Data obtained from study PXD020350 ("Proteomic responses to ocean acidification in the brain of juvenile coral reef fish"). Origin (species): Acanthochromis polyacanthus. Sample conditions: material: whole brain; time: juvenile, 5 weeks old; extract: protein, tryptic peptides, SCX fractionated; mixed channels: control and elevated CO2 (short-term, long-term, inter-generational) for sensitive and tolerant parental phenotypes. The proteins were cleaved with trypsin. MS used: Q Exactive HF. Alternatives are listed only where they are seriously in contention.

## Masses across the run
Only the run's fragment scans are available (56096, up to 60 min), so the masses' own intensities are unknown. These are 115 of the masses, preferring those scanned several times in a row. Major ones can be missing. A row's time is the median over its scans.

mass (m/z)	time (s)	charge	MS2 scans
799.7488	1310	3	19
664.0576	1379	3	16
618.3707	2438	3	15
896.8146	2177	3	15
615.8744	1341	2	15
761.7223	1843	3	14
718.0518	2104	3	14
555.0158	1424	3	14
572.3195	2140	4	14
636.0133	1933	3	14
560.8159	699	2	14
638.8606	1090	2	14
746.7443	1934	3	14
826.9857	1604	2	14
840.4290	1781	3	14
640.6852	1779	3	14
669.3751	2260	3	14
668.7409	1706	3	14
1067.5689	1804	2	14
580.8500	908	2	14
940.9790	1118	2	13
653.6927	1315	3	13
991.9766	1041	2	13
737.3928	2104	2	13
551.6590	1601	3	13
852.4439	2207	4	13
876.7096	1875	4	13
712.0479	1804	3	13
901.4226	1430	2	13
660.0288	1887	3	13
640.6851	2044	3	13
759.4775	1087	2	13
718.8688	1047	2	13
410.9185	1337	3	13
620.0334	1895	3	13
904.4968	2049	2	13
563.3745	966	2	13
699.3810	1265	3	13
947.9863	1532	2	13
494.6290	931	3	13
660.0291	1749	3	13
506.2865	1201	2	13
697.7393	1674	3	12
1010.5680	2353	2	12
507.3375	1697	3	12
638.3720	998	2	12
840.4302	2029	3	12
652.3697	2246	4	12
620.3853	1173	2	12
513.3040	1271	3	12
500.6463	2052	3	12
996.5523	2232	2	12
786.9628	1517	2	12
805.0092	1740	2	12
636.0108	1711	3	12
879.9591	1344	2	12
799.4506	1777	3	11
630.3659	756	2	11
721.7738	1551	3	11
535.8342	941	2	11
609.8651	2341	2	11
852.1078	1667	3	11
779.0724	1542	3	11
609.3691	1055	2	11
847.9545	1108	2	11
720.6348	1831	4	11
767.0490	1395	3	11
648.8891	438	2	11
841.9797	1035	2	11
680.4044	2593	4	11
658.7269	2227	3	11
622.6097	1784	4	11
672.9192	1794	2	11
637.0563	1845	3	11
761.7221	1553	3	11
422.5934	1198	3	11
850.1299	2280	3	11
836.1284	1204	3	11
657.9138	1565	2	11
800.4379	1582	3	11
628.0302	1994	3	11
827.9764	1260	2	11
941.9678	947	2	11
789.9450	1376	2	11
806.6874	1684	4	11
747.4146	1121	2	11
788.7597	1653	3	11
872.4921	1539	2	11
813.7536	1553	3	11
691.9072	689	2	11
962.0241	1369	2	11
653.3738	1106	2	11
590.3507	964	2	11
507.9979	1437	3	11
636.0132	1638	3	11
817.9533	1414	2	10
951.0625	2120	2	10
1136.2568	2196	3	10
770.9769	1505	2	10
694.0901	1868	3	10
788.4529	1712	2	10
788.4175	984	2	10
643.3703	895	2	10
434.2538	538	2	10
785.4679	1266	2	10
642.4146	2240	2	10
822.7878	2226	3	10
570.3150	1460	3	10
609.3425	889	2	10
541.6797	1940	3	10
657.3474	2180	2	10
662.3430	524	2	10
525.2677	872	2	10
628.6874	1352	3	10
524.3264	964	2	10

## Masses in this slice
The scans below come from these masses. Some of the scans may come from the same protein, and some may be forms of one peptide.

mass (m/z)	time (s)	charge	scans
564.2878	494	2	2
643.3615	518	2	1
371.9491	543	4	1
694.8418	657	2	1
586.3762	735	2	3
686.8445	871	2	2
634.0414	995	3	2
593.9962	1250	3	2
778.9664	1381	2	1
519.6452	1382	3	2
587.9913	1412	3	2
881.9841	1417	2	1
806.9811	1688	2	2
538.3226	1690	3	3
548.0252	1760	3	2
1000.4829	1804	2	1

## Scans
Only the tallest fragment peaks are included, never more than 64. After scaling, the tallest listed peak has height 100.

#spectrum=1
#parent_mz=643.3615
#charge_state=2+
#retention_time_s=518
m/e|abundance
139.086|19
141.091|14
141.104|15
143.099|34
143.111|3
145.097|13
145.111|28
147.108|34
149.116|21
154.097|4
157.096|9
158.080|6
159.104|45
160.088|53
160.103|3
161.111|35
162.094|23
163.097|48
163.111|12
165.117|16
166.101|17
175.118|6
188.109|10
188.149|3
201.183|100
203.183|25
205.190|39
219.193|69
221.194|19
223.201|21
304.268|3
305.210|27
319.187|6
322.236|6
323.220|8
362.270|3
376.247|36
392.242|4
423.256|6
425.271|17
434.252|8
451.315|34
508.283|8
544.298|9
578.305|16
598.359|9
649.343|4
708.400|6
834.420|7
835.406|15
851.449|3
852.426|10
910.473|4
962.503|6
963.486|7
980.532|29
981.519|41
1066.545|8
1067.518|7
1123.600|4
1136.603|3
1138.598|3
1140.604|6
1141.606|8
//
First choice: [iTRAQ8plex]-ASDAADK[iTRAQ8plex]
Certainty: high
Other possibilities: -
Source protein: Receptor expression-enhancing protein (A0A3Q1EK93)
Labelled peaks: 305.21 intact tag, 376.25 b(1), 451.32 y(1), 578.31 b(3), 649.34 b(4), 835.41 b(6), 910.47 y(6)

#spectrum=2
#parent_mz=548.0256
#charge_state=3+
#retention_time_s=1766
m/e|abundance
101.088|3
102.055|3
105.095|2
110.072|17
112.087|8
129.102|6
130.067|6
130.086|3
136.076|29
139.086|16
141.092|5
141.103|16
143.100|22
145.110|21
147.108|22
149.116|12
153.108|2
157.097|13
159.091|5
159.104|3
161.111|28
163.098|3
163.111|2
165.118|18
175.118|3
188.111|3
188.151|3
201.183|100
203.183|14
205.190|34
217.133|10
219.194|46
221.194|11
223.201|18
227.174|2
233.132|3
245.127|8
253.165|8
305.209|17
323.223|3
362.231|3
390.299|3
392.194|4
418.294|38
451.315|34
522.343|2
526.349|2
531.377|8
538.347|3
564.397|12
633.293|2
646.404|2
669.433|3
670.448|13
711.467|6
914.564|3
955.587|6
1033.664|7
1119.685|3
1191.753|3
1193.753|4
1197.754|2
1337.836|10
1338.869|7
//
First choice: [iTRAQ8plex]-LIRPFFLK[iTRAQ8plex]
Certainty: very high
Other possibilities: -
Source protein: Receptor expression-enhancing protein (A0A3Q1EK93)
Labelled peaks: 112.09 R-NH3 immonium, 305.21 intact tag, 390.30 a(1), 418.29 b(1), 451.32 y(1), 531.38 b(2), 564.40 y(2), 670.45 b(3)-NH3, 711.47 y(3), 914.56 b(5)-NH3, 955.59 y(5), 1191.75 b(7)

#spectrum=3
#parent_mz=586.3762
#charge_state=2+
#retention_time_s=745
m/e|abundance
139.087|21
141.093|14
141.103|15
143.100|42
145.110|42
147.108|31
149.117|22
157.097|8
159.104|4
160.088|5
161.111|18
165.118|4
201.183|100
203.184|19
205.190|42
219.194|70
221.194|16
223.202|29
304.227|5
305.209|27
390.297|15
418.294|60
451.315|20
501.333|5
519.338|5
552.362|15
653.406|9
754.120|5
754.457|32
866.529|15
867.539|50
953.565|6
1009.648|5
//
First choice: none found

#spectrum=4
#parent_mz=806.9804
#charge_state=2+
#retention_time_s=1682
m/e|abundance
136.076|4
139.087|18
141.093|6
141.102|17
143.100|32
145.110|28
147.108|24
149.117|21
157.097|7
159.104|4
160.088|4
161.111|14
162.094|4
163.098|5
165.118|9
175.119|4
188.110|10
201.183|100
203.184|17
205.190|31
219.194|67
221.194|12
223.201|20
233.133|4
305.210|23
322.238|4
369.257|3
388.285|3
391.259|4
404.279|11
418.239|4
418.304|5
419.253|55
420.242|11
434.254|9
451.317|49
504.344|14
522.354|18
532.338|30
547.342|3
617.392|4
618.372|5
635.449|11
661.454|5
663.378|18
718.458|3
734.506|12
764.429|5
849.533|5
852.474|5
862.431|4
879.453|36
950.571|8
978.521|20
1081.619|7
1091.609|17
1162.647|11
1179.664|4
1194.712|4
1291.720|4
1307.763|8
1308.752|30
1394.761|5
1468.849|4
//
First choice: [iTRAQ8plex]-NLMTDVLAK[iTRAQ8plex]
Certainty: very high
Other possibilities: -
Source protein: Receptor expression-enhancing protein (A0A3Q1EK93)
Labelled peaks: 305.21 intact tag, 391.26 a(1), 419.25 b(1), 451.32 y(1), 504.34 a(2), 522.35 y(2), 532.34 b(2), 663.38 b(3), 734.51 y(4), 764.43 b(4), 849.53 y(5), 862.43 b(5)-NH3, 879.45 b(5), 978.52 b(6), 1081.62 y(7), 1091.61 b(7), 1162.65 b(8), 1194.71 y(8)

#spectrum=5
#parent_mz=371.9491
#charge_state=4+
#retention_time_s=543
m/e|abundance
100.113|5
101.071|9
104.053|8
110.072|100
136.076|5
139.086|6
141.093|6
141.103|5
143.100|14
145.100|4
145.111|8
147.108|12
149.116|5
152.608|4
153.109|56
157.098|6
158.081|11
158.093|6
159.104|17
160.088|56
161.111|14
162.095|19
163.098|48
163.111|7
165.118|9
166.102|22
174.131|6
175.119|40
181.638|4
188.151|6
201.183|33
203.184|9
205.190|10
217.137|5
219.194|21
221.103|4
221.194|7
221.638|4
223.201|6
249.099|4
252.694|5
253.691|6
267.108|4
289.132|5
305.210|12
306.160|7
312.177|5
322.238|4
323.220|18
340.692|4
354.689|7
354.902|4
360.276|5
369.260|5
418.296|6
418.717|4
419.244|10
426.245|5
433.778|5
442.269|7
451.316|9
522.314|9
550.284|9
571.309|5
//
First choice: [iTRAQ8plex]-HEHQVMLMR
Certainty: very high
Other possibilities: -
Source protein: Non-POU domain containing, octamer-binding (A0A3Q1FW23)
Labelled peaks: 101.07 Q immonium, 104.05 M immonium, 110.07 H immonium, 158.09 y(1)-NH3, 175.12 y(1), 221.64 b(1)++, 289.13 y(2)-NH3, 305.21 intact tag, 306.16 y(2), 354.69 b(3)++, 418.72 b(4)++, 419.24 y(3), 442.27 b(1), 550.28 y(4), 571.31 b(2)

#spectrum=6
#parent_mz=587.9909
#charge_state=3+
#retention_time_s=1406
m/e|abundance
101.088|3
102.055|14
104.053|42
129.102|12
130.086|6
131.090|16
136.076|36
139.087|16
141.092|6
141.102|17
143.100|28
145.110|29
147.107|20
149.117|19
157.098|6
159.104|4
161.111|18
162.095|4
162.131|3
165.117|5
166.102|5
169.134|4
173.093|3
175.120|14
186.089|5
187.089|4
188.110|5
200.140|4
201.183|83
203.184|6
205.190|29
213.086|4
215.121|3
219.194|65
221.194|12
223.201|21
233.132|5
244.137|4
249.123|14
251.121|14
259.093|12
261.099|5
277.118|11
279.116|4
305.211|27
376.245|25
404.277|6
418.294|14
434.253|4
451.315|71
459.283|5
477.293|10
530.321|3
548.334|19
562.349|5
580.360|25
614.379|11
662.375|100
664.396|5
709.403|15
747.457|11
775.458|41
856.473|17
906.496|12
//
First choice: [iTRAQ8plex]-ATANIMFEEK[iTRAQ8plex]
Certainty: very high
Other possibilities: -
Source protein: Receptor expression-enhancing protein (A0A3Q1EK93)
Labelled peaks: 102.06 E immonium, 104.05 M immonium, 305.21 intact tag, 376.25 b(1), 451.32 y(1), 459.28 b(2)-H2O, 477.29 b(2), 530.32 b(3)-H2O, 548.33 b(3), 562.35 y(2)-H2O, 580.36 y(2), 662.38 b(4), 709.40 y(3), 775.46 b(5), 856.47 y(4), 906.50 b(6)

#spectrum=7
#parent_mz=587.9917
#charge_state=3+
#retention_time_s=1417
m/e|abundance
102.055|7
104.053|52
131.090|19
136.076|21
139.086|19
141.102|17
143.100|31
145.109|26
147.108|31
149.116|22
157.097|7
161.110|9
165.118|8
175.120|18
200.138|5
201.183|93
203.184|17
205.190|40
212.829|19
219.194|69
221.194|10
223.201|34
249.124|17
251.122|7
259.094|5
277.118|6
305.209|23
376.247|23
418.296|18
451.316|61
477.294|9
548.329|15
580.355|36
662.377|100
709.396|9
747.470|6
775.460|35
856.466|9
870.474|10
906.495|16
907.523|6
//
Same precursor as scan 6 and at about the same time. Recurring here: scan 6's b(3), b(4), b(5), b(6), y(1), y(2), y(3) and y(4).
First choice: [iTRAQ8plex]-ATANIMFEEK[iTRAQ8plex]
Certainty: very high
Other possibilities: -
Source protein: Receptor expression-enhancing protein (A0A3Q1EK93)
Labelled peaks: 102.06 E immonium, 104.05 M immonium, 305.21 intact tag, 376.25 b(1), 451.32 y(1), 477.29 b(2), 548.33 b(3), 580.36 y(2), 662.38 b(4), 709.40 y(3), 775.46 b(5), 856.47 y(4), 906.50 b(6)

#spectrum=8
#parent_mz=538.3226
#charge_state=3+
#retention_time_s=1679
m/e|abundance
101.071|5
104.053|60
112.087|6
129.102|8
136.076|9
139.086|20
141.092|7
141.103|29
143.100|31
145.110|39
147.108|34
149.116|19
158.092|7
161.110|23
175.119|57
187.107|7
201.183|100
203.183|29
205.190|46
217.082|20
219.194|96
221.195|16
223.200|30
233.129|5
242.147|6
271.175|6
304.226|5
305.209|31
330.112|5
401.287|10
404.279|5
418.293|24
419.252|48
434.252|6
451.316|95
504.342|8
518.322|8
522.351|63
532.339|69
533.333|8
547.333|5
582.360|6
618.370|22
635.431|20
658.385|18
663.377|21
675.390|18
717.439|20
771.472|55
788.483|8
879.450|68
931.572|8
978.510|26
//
The same neutral mass as scan 4, in a different charge state and at about the same time. Recurring here: that scan's b(1), b(2), b(3), b(5), b(6), y(1) and y(2).
First choice: [iTRAQ8plex]-NLMTDVLAK[iTRAQ8plex]
Certainty: very high
Other possibilities: -
Source protein: Receptor expression-enhancing protein (A0A3Q1EK93)
Labelled peaks: 104.05 M immonium, 305.21 intact tag, 419.25 b(1), 451.32 y(1), 504.34 a(2), 522.35 y(2), 532.34 b(2), 635.43 y(3), 663.38 b(3), 879.45 b(5), 978.51 b(6)

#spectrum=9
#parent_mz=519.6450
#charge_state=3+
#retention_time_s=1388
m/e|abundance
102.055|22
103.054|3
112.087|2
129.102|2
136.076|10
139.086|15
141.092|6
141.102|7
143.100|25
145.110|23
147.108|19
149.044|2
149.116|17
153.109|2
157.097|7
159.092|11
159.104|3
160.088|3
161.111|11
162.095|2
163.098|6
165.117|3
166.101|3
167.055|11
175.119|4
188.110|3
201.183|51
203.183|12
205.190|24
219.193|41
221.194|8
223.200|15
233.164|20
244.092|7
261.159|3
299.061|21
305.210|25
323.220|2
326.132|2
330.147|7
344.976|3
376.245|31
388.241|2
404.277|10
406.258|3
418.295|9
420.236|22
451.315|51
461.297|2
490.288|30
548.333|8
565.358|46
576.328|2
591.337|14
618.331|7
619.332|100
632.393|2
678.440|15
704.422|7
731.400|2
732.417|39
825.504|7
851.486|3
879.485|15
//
First choice: [iTRAQ8plex]-ANEIFINK[iTRAQ8plex]
Certainty: very high
Other possibilities: -
Source protein: Non-POU domain containing, octamer-binding (A0A3Q1FW23)
Labelled peaks: 102.06 E immonium, 233.16 internal IF-CO, 244.09 internal NE, 261.16 internal IF, 305.21 intact tag, 376.25 b(1), 451.32 y(1), 490.29 b(2), 548.33 y(2)-NH3, 565.36 y(2), 591.34 y(7)++, 619.33 b(3), 678.44 y(3), 704.42 a(4), 732.42 b(4), 825.50 y(4), 851.49 a(5), 879.49 b(5)

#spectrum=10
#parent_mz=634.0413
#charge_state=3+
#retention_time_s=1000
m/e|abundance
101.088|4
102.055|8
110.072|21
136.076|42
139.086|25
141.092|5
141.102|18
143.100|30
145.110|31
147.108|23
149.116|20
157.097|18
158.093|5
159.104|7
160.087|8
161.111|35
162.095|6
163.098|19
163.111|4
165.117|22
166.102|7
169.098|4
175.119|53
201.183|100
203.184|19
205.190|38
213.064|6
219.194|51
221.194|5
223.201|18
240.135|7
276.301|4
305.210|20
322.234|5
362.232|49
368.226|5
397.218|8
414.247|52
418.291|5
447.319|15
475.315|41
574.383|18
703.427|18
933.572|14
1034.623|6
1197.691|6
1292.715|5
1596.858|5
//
First choice: [iTRAQ8plex]-GIVEYTSK[iTRAQ8plex]PAAR
Certainty: very high
Other possibilities: -
Source protein: Non-POU domain containing, octamer-binding (A0A3Q1FW23)
Labelled peaks: 102.06 E immonium, 136.08 Y immonium, 158.09 y(1)-NH3, 175.12 y(1), 240.14 internal PAA, 305.21 intact tag, 362.23 b(1), 397.22 y(4)-NH3, 414.25 y(4), 447.32 a(2), 475.32 b(2), 574.38 b(3), 703.43 b(4), 933.57 y(6), 1034.62 y(7), 1197.69 y(8)

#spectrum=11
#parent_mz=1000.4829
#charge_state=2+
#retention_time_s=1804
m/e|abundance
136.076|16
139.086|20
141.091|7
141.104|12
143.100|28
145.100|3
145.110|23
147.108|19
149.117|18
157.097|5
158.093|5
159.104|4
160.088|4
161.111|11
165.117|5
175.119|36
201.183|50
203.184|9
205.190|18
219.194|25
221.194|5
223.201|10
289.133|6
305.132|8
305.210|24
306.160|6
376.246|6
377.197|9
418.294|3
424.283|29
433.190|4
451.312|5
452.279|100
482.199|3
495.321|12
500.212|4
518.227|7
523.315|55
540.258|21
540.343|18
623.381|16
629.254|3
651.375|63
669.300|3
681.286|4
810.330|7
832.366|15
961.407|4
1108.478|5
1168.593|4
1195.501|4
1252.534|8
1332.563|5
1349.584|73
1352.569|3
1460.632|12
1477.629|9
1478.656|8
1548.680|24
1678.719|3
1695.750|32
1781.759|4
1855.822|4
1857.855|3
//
First choice: [iTRAQ8plex]-FAQPGSFEYEYAMR
Certainty: very high
Other possibilities: -
Source protein: Non-POU domain containing, octamer-binding (A0A3Q1FW23)
Labelled peaks: 136.08 Y immonium, 158.09 y(1)-NH3, 175.12 y(1), 289.13 y(2)-NH3, 305.21 intact tag, 306.16 y(2), 377.20 y(3), 424.28 a(1), 452.28 b(1), 495.32 a(2), 518.23 internal PGSFE, 523.32 b(2), 540.26 y(4), 623.38 a(3), 651.38 b(3), 669.30 y(5), 681.29 internal PGSFEY, 832.37 y(6), 961.41 y(7), 1108.48 y(8), 1168.59 b(8), 1195.50 y(9), 1252.53 y(10), 1332.56 y(11)-NH3, 1349.58 y(11), 1460.63 y(12)-NH3, 1477.63 y(12), 1548.68 y(13)

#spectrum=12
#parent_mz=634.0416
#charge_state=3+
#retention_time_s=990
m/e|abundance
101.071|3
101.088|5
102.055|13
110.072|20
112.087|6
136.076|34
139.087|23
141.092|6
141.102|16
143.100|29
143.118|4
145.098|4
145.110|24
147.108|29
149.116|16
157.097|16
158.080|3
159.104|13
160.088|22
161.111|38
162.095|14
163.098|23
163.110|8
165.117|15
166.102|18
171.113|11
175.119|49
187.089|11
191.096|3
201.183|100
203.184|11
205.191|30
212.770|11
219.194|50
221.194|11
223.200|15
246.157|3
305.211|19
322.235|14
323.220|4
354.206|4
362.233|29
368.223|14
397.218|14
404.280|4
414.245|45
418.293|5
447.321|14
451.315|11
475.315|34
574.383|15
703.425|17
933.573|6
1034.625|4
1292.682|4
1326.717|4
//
The same precursor as scan 10 and at about the same time. Recurring here: scan 10's b(1), b(2), b(3), b(4), y(1), y(4), y(6) and y(7).
First choice: [iTRAQ8plex]-GIVEYTSK[iTRAQ8plex]PAAR
Certainty: very high
Other possibilities: -
Source protein: Non-POU domain containing, octamer-binding (A0A3Q1FW23)
Labelled peaks: 102.06 E immonium, 112.09 R-NH3 immonium, 136.08 Y immonium, 175.12 y(1), 246.16 y(2), 305.21 intact tag, 362.23 b(1), 397.22 y(4)-NH3, 414.25 y(4), 447.32 a(2), 475.32 b(2), 574.38 b(3), 703.43 b(4), 933.57 y(6), 1034.63 y(7), 1326.72 y(9)

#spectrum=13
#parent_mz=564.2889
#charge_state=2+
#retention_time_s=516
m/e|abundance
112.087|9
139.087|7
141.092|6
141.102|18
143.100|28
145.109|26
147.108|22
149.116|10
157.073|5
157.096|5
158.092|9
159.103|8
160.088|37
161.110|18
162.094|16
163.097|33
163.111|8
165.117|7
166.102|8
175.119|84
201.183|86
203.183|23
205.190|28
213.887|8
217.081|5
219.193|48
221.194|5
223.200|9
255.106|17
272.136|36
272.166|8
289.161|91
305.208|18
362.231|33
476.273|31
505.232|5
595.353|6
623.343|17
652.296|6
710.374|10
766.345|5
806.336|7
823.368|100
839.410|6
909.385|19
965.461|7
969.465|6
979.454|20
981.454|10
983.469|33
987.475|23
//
First choice: [iTRAQ8plex]-GNFSENR
Certainty: very high
Other possibilities: -
Source protein: Non-POU domain containing, octamer-binding (A0A3Q1FW23)
Labelled peaks: 112.09 R-NH3 immonium, 158.09 y(1)-NH3, 175.12 y(1), 272.14 y(2)-NH3, 289.16 y(2), 305.21 intact tag, 362.23 b(1), 476.27 b(2), 505.23 y(4), 595.35 a(3), 623.34 b(3), 652.30 y(5), 710.37 b(4), 766.35 y(6), 839.41 b(5)

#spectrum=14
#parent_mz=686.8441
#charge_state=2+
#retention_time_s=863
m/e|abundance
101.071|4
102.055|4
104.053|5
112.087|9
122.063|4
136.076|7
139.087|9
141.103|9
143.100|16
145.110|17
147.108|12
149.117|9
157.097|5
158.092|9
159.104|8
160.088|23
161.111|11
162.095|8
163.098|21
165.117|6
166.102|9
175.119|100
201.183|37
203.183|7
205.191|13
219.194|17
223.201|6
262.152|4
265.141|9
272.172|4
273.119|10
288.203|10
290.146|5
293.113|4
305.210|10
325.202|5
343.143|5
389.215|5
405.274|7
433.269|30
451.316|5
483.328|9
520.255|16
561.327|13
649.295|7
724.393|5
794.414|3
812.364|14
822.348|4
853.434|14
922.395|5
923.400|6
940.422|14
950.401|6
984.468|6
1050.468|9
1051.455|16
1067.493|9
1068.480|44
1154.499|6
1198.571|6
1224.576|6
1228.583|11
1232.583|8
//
First choice: [iTRAQ8plex]-QQYEMVDR
Certainty: very high
Other possibilities: -
Source protein: Non-POU domain containing, octamer-binding (A0A3Q1FW23)
Labelled peaks: 101.07 Q immonium, 102.06 E immonium, 104.05 M immonium, 112.09 R-NH3 immonium, 136.08 Y immonium, 158.09 y(1)-NH3, 175.12 y(1), 273.12 y(2)-NH3, 290.15 y(2), 305.21 intact tag, 389.22 y(3), 405.27 a(1), 433.27 b(1), 520.26 y(4), 561.33 b(2), 649.30 y(5), 724.39 b(3), 812.36 y(6), 853.43 b(4), 922.40 y(7)-H2O, 923.40 y(7)-NH3, 940.42 y(7), 984.47 b(5), 1198.57 b(7)

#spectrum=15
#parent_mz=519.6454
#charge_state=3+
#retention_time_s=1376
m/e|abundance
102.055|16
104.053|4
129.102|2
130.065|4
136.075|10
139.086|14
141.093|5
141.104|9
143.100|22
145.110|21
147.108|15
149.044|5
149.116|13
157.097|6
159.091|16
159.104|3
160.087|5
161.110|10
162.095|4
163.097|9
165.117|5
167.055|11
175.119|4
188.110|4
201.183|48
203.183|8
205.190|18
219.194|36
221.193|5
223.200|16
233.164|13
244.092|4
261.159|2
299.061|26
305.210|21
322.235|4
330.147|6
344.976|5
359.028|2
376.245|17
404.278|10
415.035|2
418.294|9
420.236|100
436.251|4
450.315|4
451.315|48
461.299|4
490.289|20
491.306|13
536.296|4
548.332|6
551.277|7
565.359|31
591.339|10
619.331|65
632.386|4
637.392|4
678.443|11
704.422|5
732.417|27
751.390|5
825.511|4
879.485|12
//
The same precursor as scan 9 and at about the same time. Shared peaks include scan 9's b(3), b(4), b(5), y(1), y(2), y(3), y(4) and y(7)++.
First choice: [iTRAQ8plex]-ANEIFINK[iTRAQ8plex]
Certainty: very high
Other possibilities: -
Source protein: Non-POU domain containing, octamer-binding (A0A3Q1FW23)
Labelled peaks: 102.06 E immonium, 305.21 intact tag, 376.25 b(1), 451.32 y(1), 490.29 b(2), 548.33 y(2)-NH3, 565.36 y(2), 591.34 y(7)++, 619.33 b(3), 678.44 y(3), 704.42 a(4), 732.42 b(4), 825.51 y(4), 879.49 b(5)

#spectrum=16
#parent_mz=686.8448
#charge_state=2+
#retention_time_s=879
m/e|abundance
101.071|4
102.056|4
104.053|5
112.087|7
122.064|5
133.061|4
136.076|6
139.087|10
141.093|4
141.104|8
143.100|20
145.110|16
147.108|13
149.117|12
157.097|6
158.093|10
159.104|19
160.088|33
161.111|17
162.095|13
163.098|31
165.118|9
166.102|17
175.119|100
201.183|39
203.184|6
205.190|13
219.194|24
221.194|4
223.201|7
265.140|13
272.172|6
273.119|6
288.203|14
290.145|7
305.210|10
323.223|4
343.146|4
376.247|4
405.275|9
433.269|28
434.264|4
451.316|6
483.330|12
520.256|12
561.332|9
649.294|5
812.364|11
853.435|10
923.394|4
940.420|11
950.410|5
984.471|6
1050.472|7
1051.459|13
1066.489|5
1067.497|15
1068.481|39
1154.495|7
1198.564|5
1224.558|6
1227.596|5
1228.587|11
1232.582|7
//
Same precursor as scan 14 and at about the same time. Recurring here: that scan's b(5), b(7), y(1), y(2), y(4), y(5), y(6) and y(7).
First choice: [iTRAQ8plex]-QQYEMVDR
Certainty: very high
Other possibilities: -
Source protein: Non-POU domain containing, octamer-binding (A0A3Q1FW23)
Labelled peaks: 101.07 Q immonium, 102.06 E immonium, 104.05 M immonium, 112.09 R-NH3 immonium, 136.08 Y immonium, 158.09 y(1)-NH3, 175.12 y(1), 273.12 y(2)-NH3, 290.15 y(2), 305.21 intact tag, 405.28 a(1), 433.27 b(1), 520.26 y(4), 561.33 b(2), 649.29 y(5), 812.36 y(6), 853.44 b(4), 923.39 y(7)-NH3, 940.42 y(7), 984.47 b(5), 1198.56 b(7)

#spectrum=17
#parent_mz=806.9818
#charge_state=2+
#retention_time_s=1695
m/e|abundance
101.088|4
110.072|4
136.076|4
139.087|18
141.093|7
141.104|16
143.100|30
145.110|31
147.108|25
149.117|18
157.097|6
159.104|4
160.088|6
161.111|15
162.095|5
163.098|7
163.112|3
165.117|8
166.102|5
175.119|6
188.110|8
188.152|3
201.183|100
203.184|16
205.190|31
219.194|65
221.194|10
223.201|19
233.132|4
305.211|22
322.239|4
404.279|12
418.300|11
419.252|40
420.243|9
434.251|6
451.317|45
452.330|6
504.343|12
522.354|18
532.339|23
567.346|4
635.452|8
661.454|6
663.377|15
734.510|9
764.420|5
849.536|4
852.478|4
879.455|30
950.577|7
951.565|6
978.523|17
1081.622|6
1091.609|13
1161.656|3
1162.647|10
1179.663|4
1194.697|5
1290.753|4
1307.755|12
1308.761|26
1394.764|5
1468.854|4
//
Same precursor as scan 4 and at about the same time. Shared peaks include that scan's b(7), b(8), y(1), y(2), y(4), y(5), y(7) and y(8).
First choice: [iTRAQ8plex]-NLMTDVLAK[iTRAQ8plex]
Certainty: very high
Other possibilities: -
Source protein: Receptor expression-enhancing protein (A0A3Q1EK93)
Labelled peaks: 305.21 intact tag, 419.25 b(1), 451.32 y(1), 504.34 a(2), 522.35 y(2), 532.34 b(2), 663.38 b(3), 734.51 y(4), 764.42 b(4), 849.54 y(5), 879.46 b(5), 950.58 y(6), 978.52 b(6), 1081.62 y(7), 1091.61 b(7), 1162.65 b(8), 1194.70 y(8)

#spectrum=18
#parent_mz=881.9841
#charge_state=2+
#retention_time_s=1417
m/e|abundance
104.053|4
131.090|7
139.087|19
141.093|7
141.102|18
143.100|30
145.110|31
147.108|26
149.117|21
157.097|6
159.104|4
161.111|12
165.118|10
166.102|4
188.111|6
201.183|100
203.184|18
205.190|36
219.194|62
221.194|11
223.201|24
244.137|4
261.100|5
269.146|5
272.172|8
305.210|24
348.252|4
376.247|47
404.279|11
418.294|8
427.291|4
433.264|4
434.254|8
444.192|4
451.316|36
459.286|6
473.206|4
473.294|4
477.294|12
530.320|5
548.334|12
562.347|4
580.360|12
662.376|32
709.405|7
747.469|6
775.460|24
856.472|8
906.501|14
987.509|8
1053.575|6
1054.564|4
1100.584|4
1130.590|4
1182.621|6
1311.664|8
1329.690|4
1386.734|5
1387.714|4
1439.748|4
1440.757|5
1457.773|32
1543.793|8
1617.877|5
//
First choice: [iTRAQ8plex]-ATANIMFEEK[iTRAQ8plex] at M+1
Certainty: very high
Other possibilities: -
Source protein: Receptor expression-enhancing protein (A0A3Q1EK93)
Labelled peaks: 104.05 M immonium, 305.21 intact tag, 348.25 a(1), 376.25 b(1), 451.32 y(1), 459.29 b(2)-H2O, 477.29 b(2), 530.32 b(3)-H2O, 548.33 b(3), 562.35 y(2)-H2O, 580.36 y(2), 662.38 b(4), 709.41 y(3), 747.47 a(5), 775.46 b(5), 856.47 y(4), 906.50 b(6), 987.51 y(5), 1053.58 b(7), 1100.58 y(6), 1182.62 b(8), 1311.66 b(9), 1386.73 y(9)

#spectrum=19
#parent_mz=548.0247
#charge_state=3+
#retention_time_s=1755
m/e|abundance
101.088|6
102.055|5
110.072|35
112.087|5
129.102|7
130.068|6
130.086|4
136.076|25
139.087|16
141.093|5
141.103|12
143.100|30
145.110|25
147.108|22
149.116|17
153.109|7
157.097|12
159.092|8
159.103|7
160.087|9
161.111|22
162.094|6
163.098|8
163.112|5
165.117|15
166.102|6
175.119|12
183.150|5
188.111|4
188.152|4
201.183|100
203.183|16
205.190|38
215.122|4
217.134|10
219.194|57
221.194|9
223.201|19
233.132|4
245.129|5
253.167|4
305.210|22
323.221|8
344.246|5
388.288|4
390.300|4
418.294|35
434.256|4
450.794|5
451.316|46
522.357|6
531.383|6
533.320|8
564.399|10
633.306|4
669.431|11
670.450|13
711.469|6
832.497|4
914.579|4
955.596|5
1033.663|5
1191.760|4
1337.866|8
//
Same precursor as scan 2 and at about the same time. Recurring here: scan 2's b(1), b(2), b(7), y(1), y(2), y(3) and y(5).
First choice: [iTRAQ8plex]-LIRPFFLK[iTRAQ8plex]
Certainty: very high
Other possibilities: -
Source protein: Receptor expression-enhancing protein (A0A3Q1EK93)
Labelled peaks: 112.09 R-NH3 immonium, 305.21 intact tag, 344.25 b(3)++, 390.30 a(1), 418.29 b(1), 451.32 y(1), 531.38 b(2), 564.40 y(2), 670.45 b(3)-NH3, 711.47 y(3), 914.58 b(5)-NH3, 955.60 y(5), 1191.76 b(7)

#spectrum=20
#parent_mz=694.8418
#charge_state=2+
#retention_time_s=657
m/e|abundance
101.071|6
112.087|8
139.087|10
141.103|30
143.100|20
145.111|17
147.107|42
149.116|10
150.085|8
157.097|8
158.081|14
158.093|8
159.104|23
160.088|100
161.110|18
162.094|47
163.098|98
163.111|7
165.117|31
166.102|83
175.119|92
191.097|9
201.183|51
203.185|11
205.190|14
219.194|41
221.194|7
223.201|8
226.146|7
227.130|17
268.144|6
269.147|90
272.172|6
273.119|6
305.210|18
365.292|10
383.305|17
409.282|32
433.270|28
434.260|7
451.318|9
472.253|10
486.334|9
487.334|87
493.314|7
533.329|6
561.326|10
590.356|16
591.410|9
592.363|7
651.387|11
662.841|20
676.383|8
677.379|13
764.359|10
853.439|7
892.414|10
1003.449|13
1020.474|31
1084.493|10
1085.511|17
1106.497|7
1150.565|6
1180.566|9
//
Compared with scan 16, this peptide measures about 15.99 Da heavier. The peaks in common include that scan's b(1), b(2), b(4) and y(1).
First choice: [iTRAQ8plex]-QQYEM[Oxidation]VDR
Certainty: high
Other possibilities: -
Source protein: Non-POU domain containing, octamer-binding (A0A3Q1FW23)
Labelled peaks: 101.07 Q immonium, 112.09 R-NH3 immonium, 158.09 y(1)-NH3, 175.12 y(1), 273.12 y(2)-NH3, 433.27 b(1), 472.25 y(4)-CH4SO, 533.33 a(2), 561.33 b(2), 662.84 parent-CH4SO++, 764.36 y(6)-CH4SO, 853.44 b(4), 892.41 y(7)-CH4SO, 1150.57 b(7)-CH4SO

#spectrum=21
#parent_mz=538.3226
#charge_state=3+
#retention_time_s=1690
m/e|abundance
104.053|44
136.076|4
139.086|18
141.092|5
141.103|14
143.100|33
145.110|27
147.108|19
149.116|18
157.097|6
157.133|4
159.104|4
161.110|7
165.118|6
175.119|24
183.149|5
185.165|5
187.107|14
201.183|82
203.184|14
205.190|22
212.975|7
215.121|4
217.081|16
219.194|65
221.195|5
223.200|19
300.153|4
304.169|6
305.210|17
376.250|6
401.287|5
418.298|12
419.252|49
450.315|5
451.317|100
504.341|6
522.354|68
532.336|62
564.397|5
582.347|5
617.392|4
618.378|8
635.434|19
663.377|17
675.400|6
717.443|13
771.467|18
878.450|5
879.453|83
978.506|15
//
The same precursor as scan 8 and at about the same time. Shared peaks include that scan's b(1), b(2), b(3), b(5), b(6), y(1), y(2) and y(3).
First choice: [iTRAQ8plex]-NLMTDVLAK[iTRAQ8plex]
Certainty: very high
Other possibilities: -
Source protein: Receptor expression-enhancing protein (A0A3Q1EK93)
Labelled peaks: 104.05 M immonium, 217.08 internal TD, 305.21 intact tag, 419.25 b(1), 451.32 y(1), 504.34 a(2), 522.35 y(2), 532.34 b(2), 635.43 y(3), 663.38 b(3), 879.45 b(5), 978.51 b(6)

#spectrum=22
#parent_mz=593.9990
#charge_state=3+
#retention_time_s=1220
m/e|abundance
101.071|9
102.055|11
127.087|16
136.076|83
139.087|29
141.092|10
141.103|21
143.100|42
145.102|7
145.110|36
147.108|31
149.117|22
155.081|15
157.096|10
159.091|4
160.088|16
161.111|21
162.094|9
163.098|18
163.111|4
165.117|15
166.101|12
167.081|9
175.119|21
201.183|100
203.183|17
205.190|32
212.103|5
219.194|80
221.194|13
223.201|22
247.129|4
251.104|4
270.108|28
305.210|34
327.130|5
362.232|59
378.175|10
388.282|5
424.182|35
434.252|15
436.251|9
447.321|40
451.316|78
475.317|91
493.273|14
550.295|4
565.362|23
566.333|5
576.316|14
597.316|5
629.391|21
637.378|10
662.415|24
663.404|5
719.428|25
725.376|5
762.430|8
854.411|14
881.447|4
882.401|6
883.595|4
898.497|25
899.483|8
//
First choice: [iTRAQ8plex]-GLPGPGDYGPNK[iTRAQ8plex]
Certainty: very high
Other possibilities: -
Source protein: Non-POU domain containing, octamer-binding (A0A3Q1FW23)
Labelled peaks: 136.08 Y immonium, 212.10 internal GPG, 270.11 internal PGD, 305.21 intact tag, 327.13 internal GPGD, 362.23 b(1), 424.18 internal PGPGD, 447.32 a(2), 451.32 y(1), 475.32 b(2), 565.36 y(2), 629.39 b(4), 662.42 y(3), 719.43 y(4), 898.50 b(7)

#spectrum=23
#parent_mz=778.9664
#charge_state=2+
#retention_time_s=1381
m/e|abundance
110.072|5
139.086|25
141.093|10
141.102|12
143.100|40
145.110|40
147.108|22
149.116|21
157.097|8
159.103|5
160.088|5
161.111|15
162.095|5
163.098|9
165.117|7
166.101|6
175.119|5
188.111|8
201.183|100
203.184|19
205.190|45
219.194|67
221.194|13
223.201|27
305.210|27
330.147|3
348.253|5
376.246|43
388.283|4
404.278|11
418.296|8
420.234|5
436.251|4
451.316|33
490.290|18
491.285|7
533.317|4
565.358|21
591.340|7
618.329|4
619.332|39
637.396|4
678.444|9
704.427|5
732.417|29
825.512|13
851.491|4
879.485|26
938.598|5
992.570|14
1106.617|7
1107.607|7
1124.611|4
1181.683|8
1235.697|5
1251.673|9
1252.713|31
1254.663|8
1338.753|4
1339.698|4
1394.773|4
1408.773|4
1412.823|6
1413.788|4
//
The same neutral mass as scan 15, in a different charge state and at about the same time. Shared peaks include scan 15's b(3), b(4), b(5), y(1), y(2), y(3), y(4) and y(7)++.
First choice: [iTRAQ8plex]-ANEIFINK[iTRAQ8plex]
Certainty: very high
Other possibilities: -
Source protein: Non-POU domain containing, octamer-binding (A0A3Q1FW23)
Labelled peaks: 305.21 intact tag, 348.25 a(1), 376.25 b(1), 451.32 y(1), 490.29 b(2), 565.36 y(2), 591.34 y(7)++, 619.33 b(3), 678.44 y(3), 704.43 a(4), 732.42 b(4), 825.51 y(4), 851.49 a(5), 879.49 b(5), 938.60 y(5), 992.57 b(6), 1106.62 b(7), 1181.68 y(7)

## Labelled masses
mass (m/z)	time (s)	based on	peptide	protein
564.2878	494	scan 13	[iTRAQ8plex]-GNFSENR	Non-POU domain containing, octamer-binding (A0A3Q1FW23)
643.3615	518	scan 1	[iTRAQ8plex]-ASDAADK[iTRAQ8plex]	Receptor expression-enhancing protein (A0A3Q1EK93)
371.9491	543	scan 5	[iTRAQ8plex]-HEHQVMLMR	Non-POU domain containing, octamer-binding (A0A3Q1FW23)
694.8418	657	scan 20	[iTRAQ8plex]-QQYEM[Oxidation]VDR	Non-POU domain containing, octamer-binding (A0A3Q1FW23)
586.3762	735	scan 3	not assigned	-
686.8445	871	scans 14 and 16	[iTRAQ8plex]-QQYEMVDR	Non-POU domain containing, octamer-binding (A0A3Q1FW23)
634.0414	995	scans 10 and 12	[iTRAQ8plex]-GIVEYTSK[iTRAQ8plex]PAAR	Non-POU domain containing, octamer-binding (A0A3Q1FW23)
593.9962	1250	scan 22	[iTRAQ8plex]-GLPGPGDYGPNK[iTRAQ8plex]	Non-POU domain containing, octamer-binding (A0A3Q1FW23)
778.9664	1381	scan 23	[iTRAQ8plex]-ANEIFINK[iTRAQ8plex]	Non-POU domain containing, octamer-binding (A0A3Q1FW23)
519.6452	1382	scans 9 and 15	[iTRAQ8plex]-ANEIFINK[iTRAQ8plex]	Non-POU domain containing, octamer-binding (A0A3Q1FW23)
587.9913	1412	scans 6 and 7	[iTRAQ8plex]-ATANIMFEEK[iTRAQ8plex]	Receptor expression-enhancing protein (A0A3Q1EK93)
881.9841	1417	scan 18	[iTRAQ8plex]-ATANIMFEEK[iTRAQ8plex] at M+1	Receptor expression-enhancing protein (A0A3Q1EK93)
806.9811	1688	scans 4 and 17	[iTRAQ8plex]-NLMTDVLAK[iTRAQ8plex]	Receptor expression-enhancing protein (A0A3Q1EK93)
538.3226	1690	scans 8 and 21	[iTRAQ8plex]-NLMTDVLAK[iTRAQ8plex]	Receptor expression-enhancing protein (A0A3Q1EK93)
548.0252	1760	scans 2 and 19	[iTRAQ8plex]-LIRPFFLK[iTRAQ8plex]	Receptor expression-enhancing protein (A0A3Q1EK93)
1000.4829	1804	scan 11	[iTRAQ8plex]-FAQPGSFEYEYAMR	Non-POU domain containing, octamer-binding (A0A3Q1FW23)

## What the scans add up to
- Scans 1, 2, 4, 6, 7, 8, 17, 18, 19 and 21: 4 peptides of Receptor expression-enhancing protein (A0A3Q1EK93). These scans cover residues 17-25, 140-147, 163-169 and 177-186 of its 189 residues.
- Scans 5, 9, 10, 11, 12, 13, 14, 15, 16, 20, 22 and 23: 7 peptides of Non-POU domain containing, octamer-binding (A0A3Q1FW23). These scans cover residues 87-94, 178-189, 244-257, 267-274, 292-300, 359-365 and 424-435 of its 439 residues.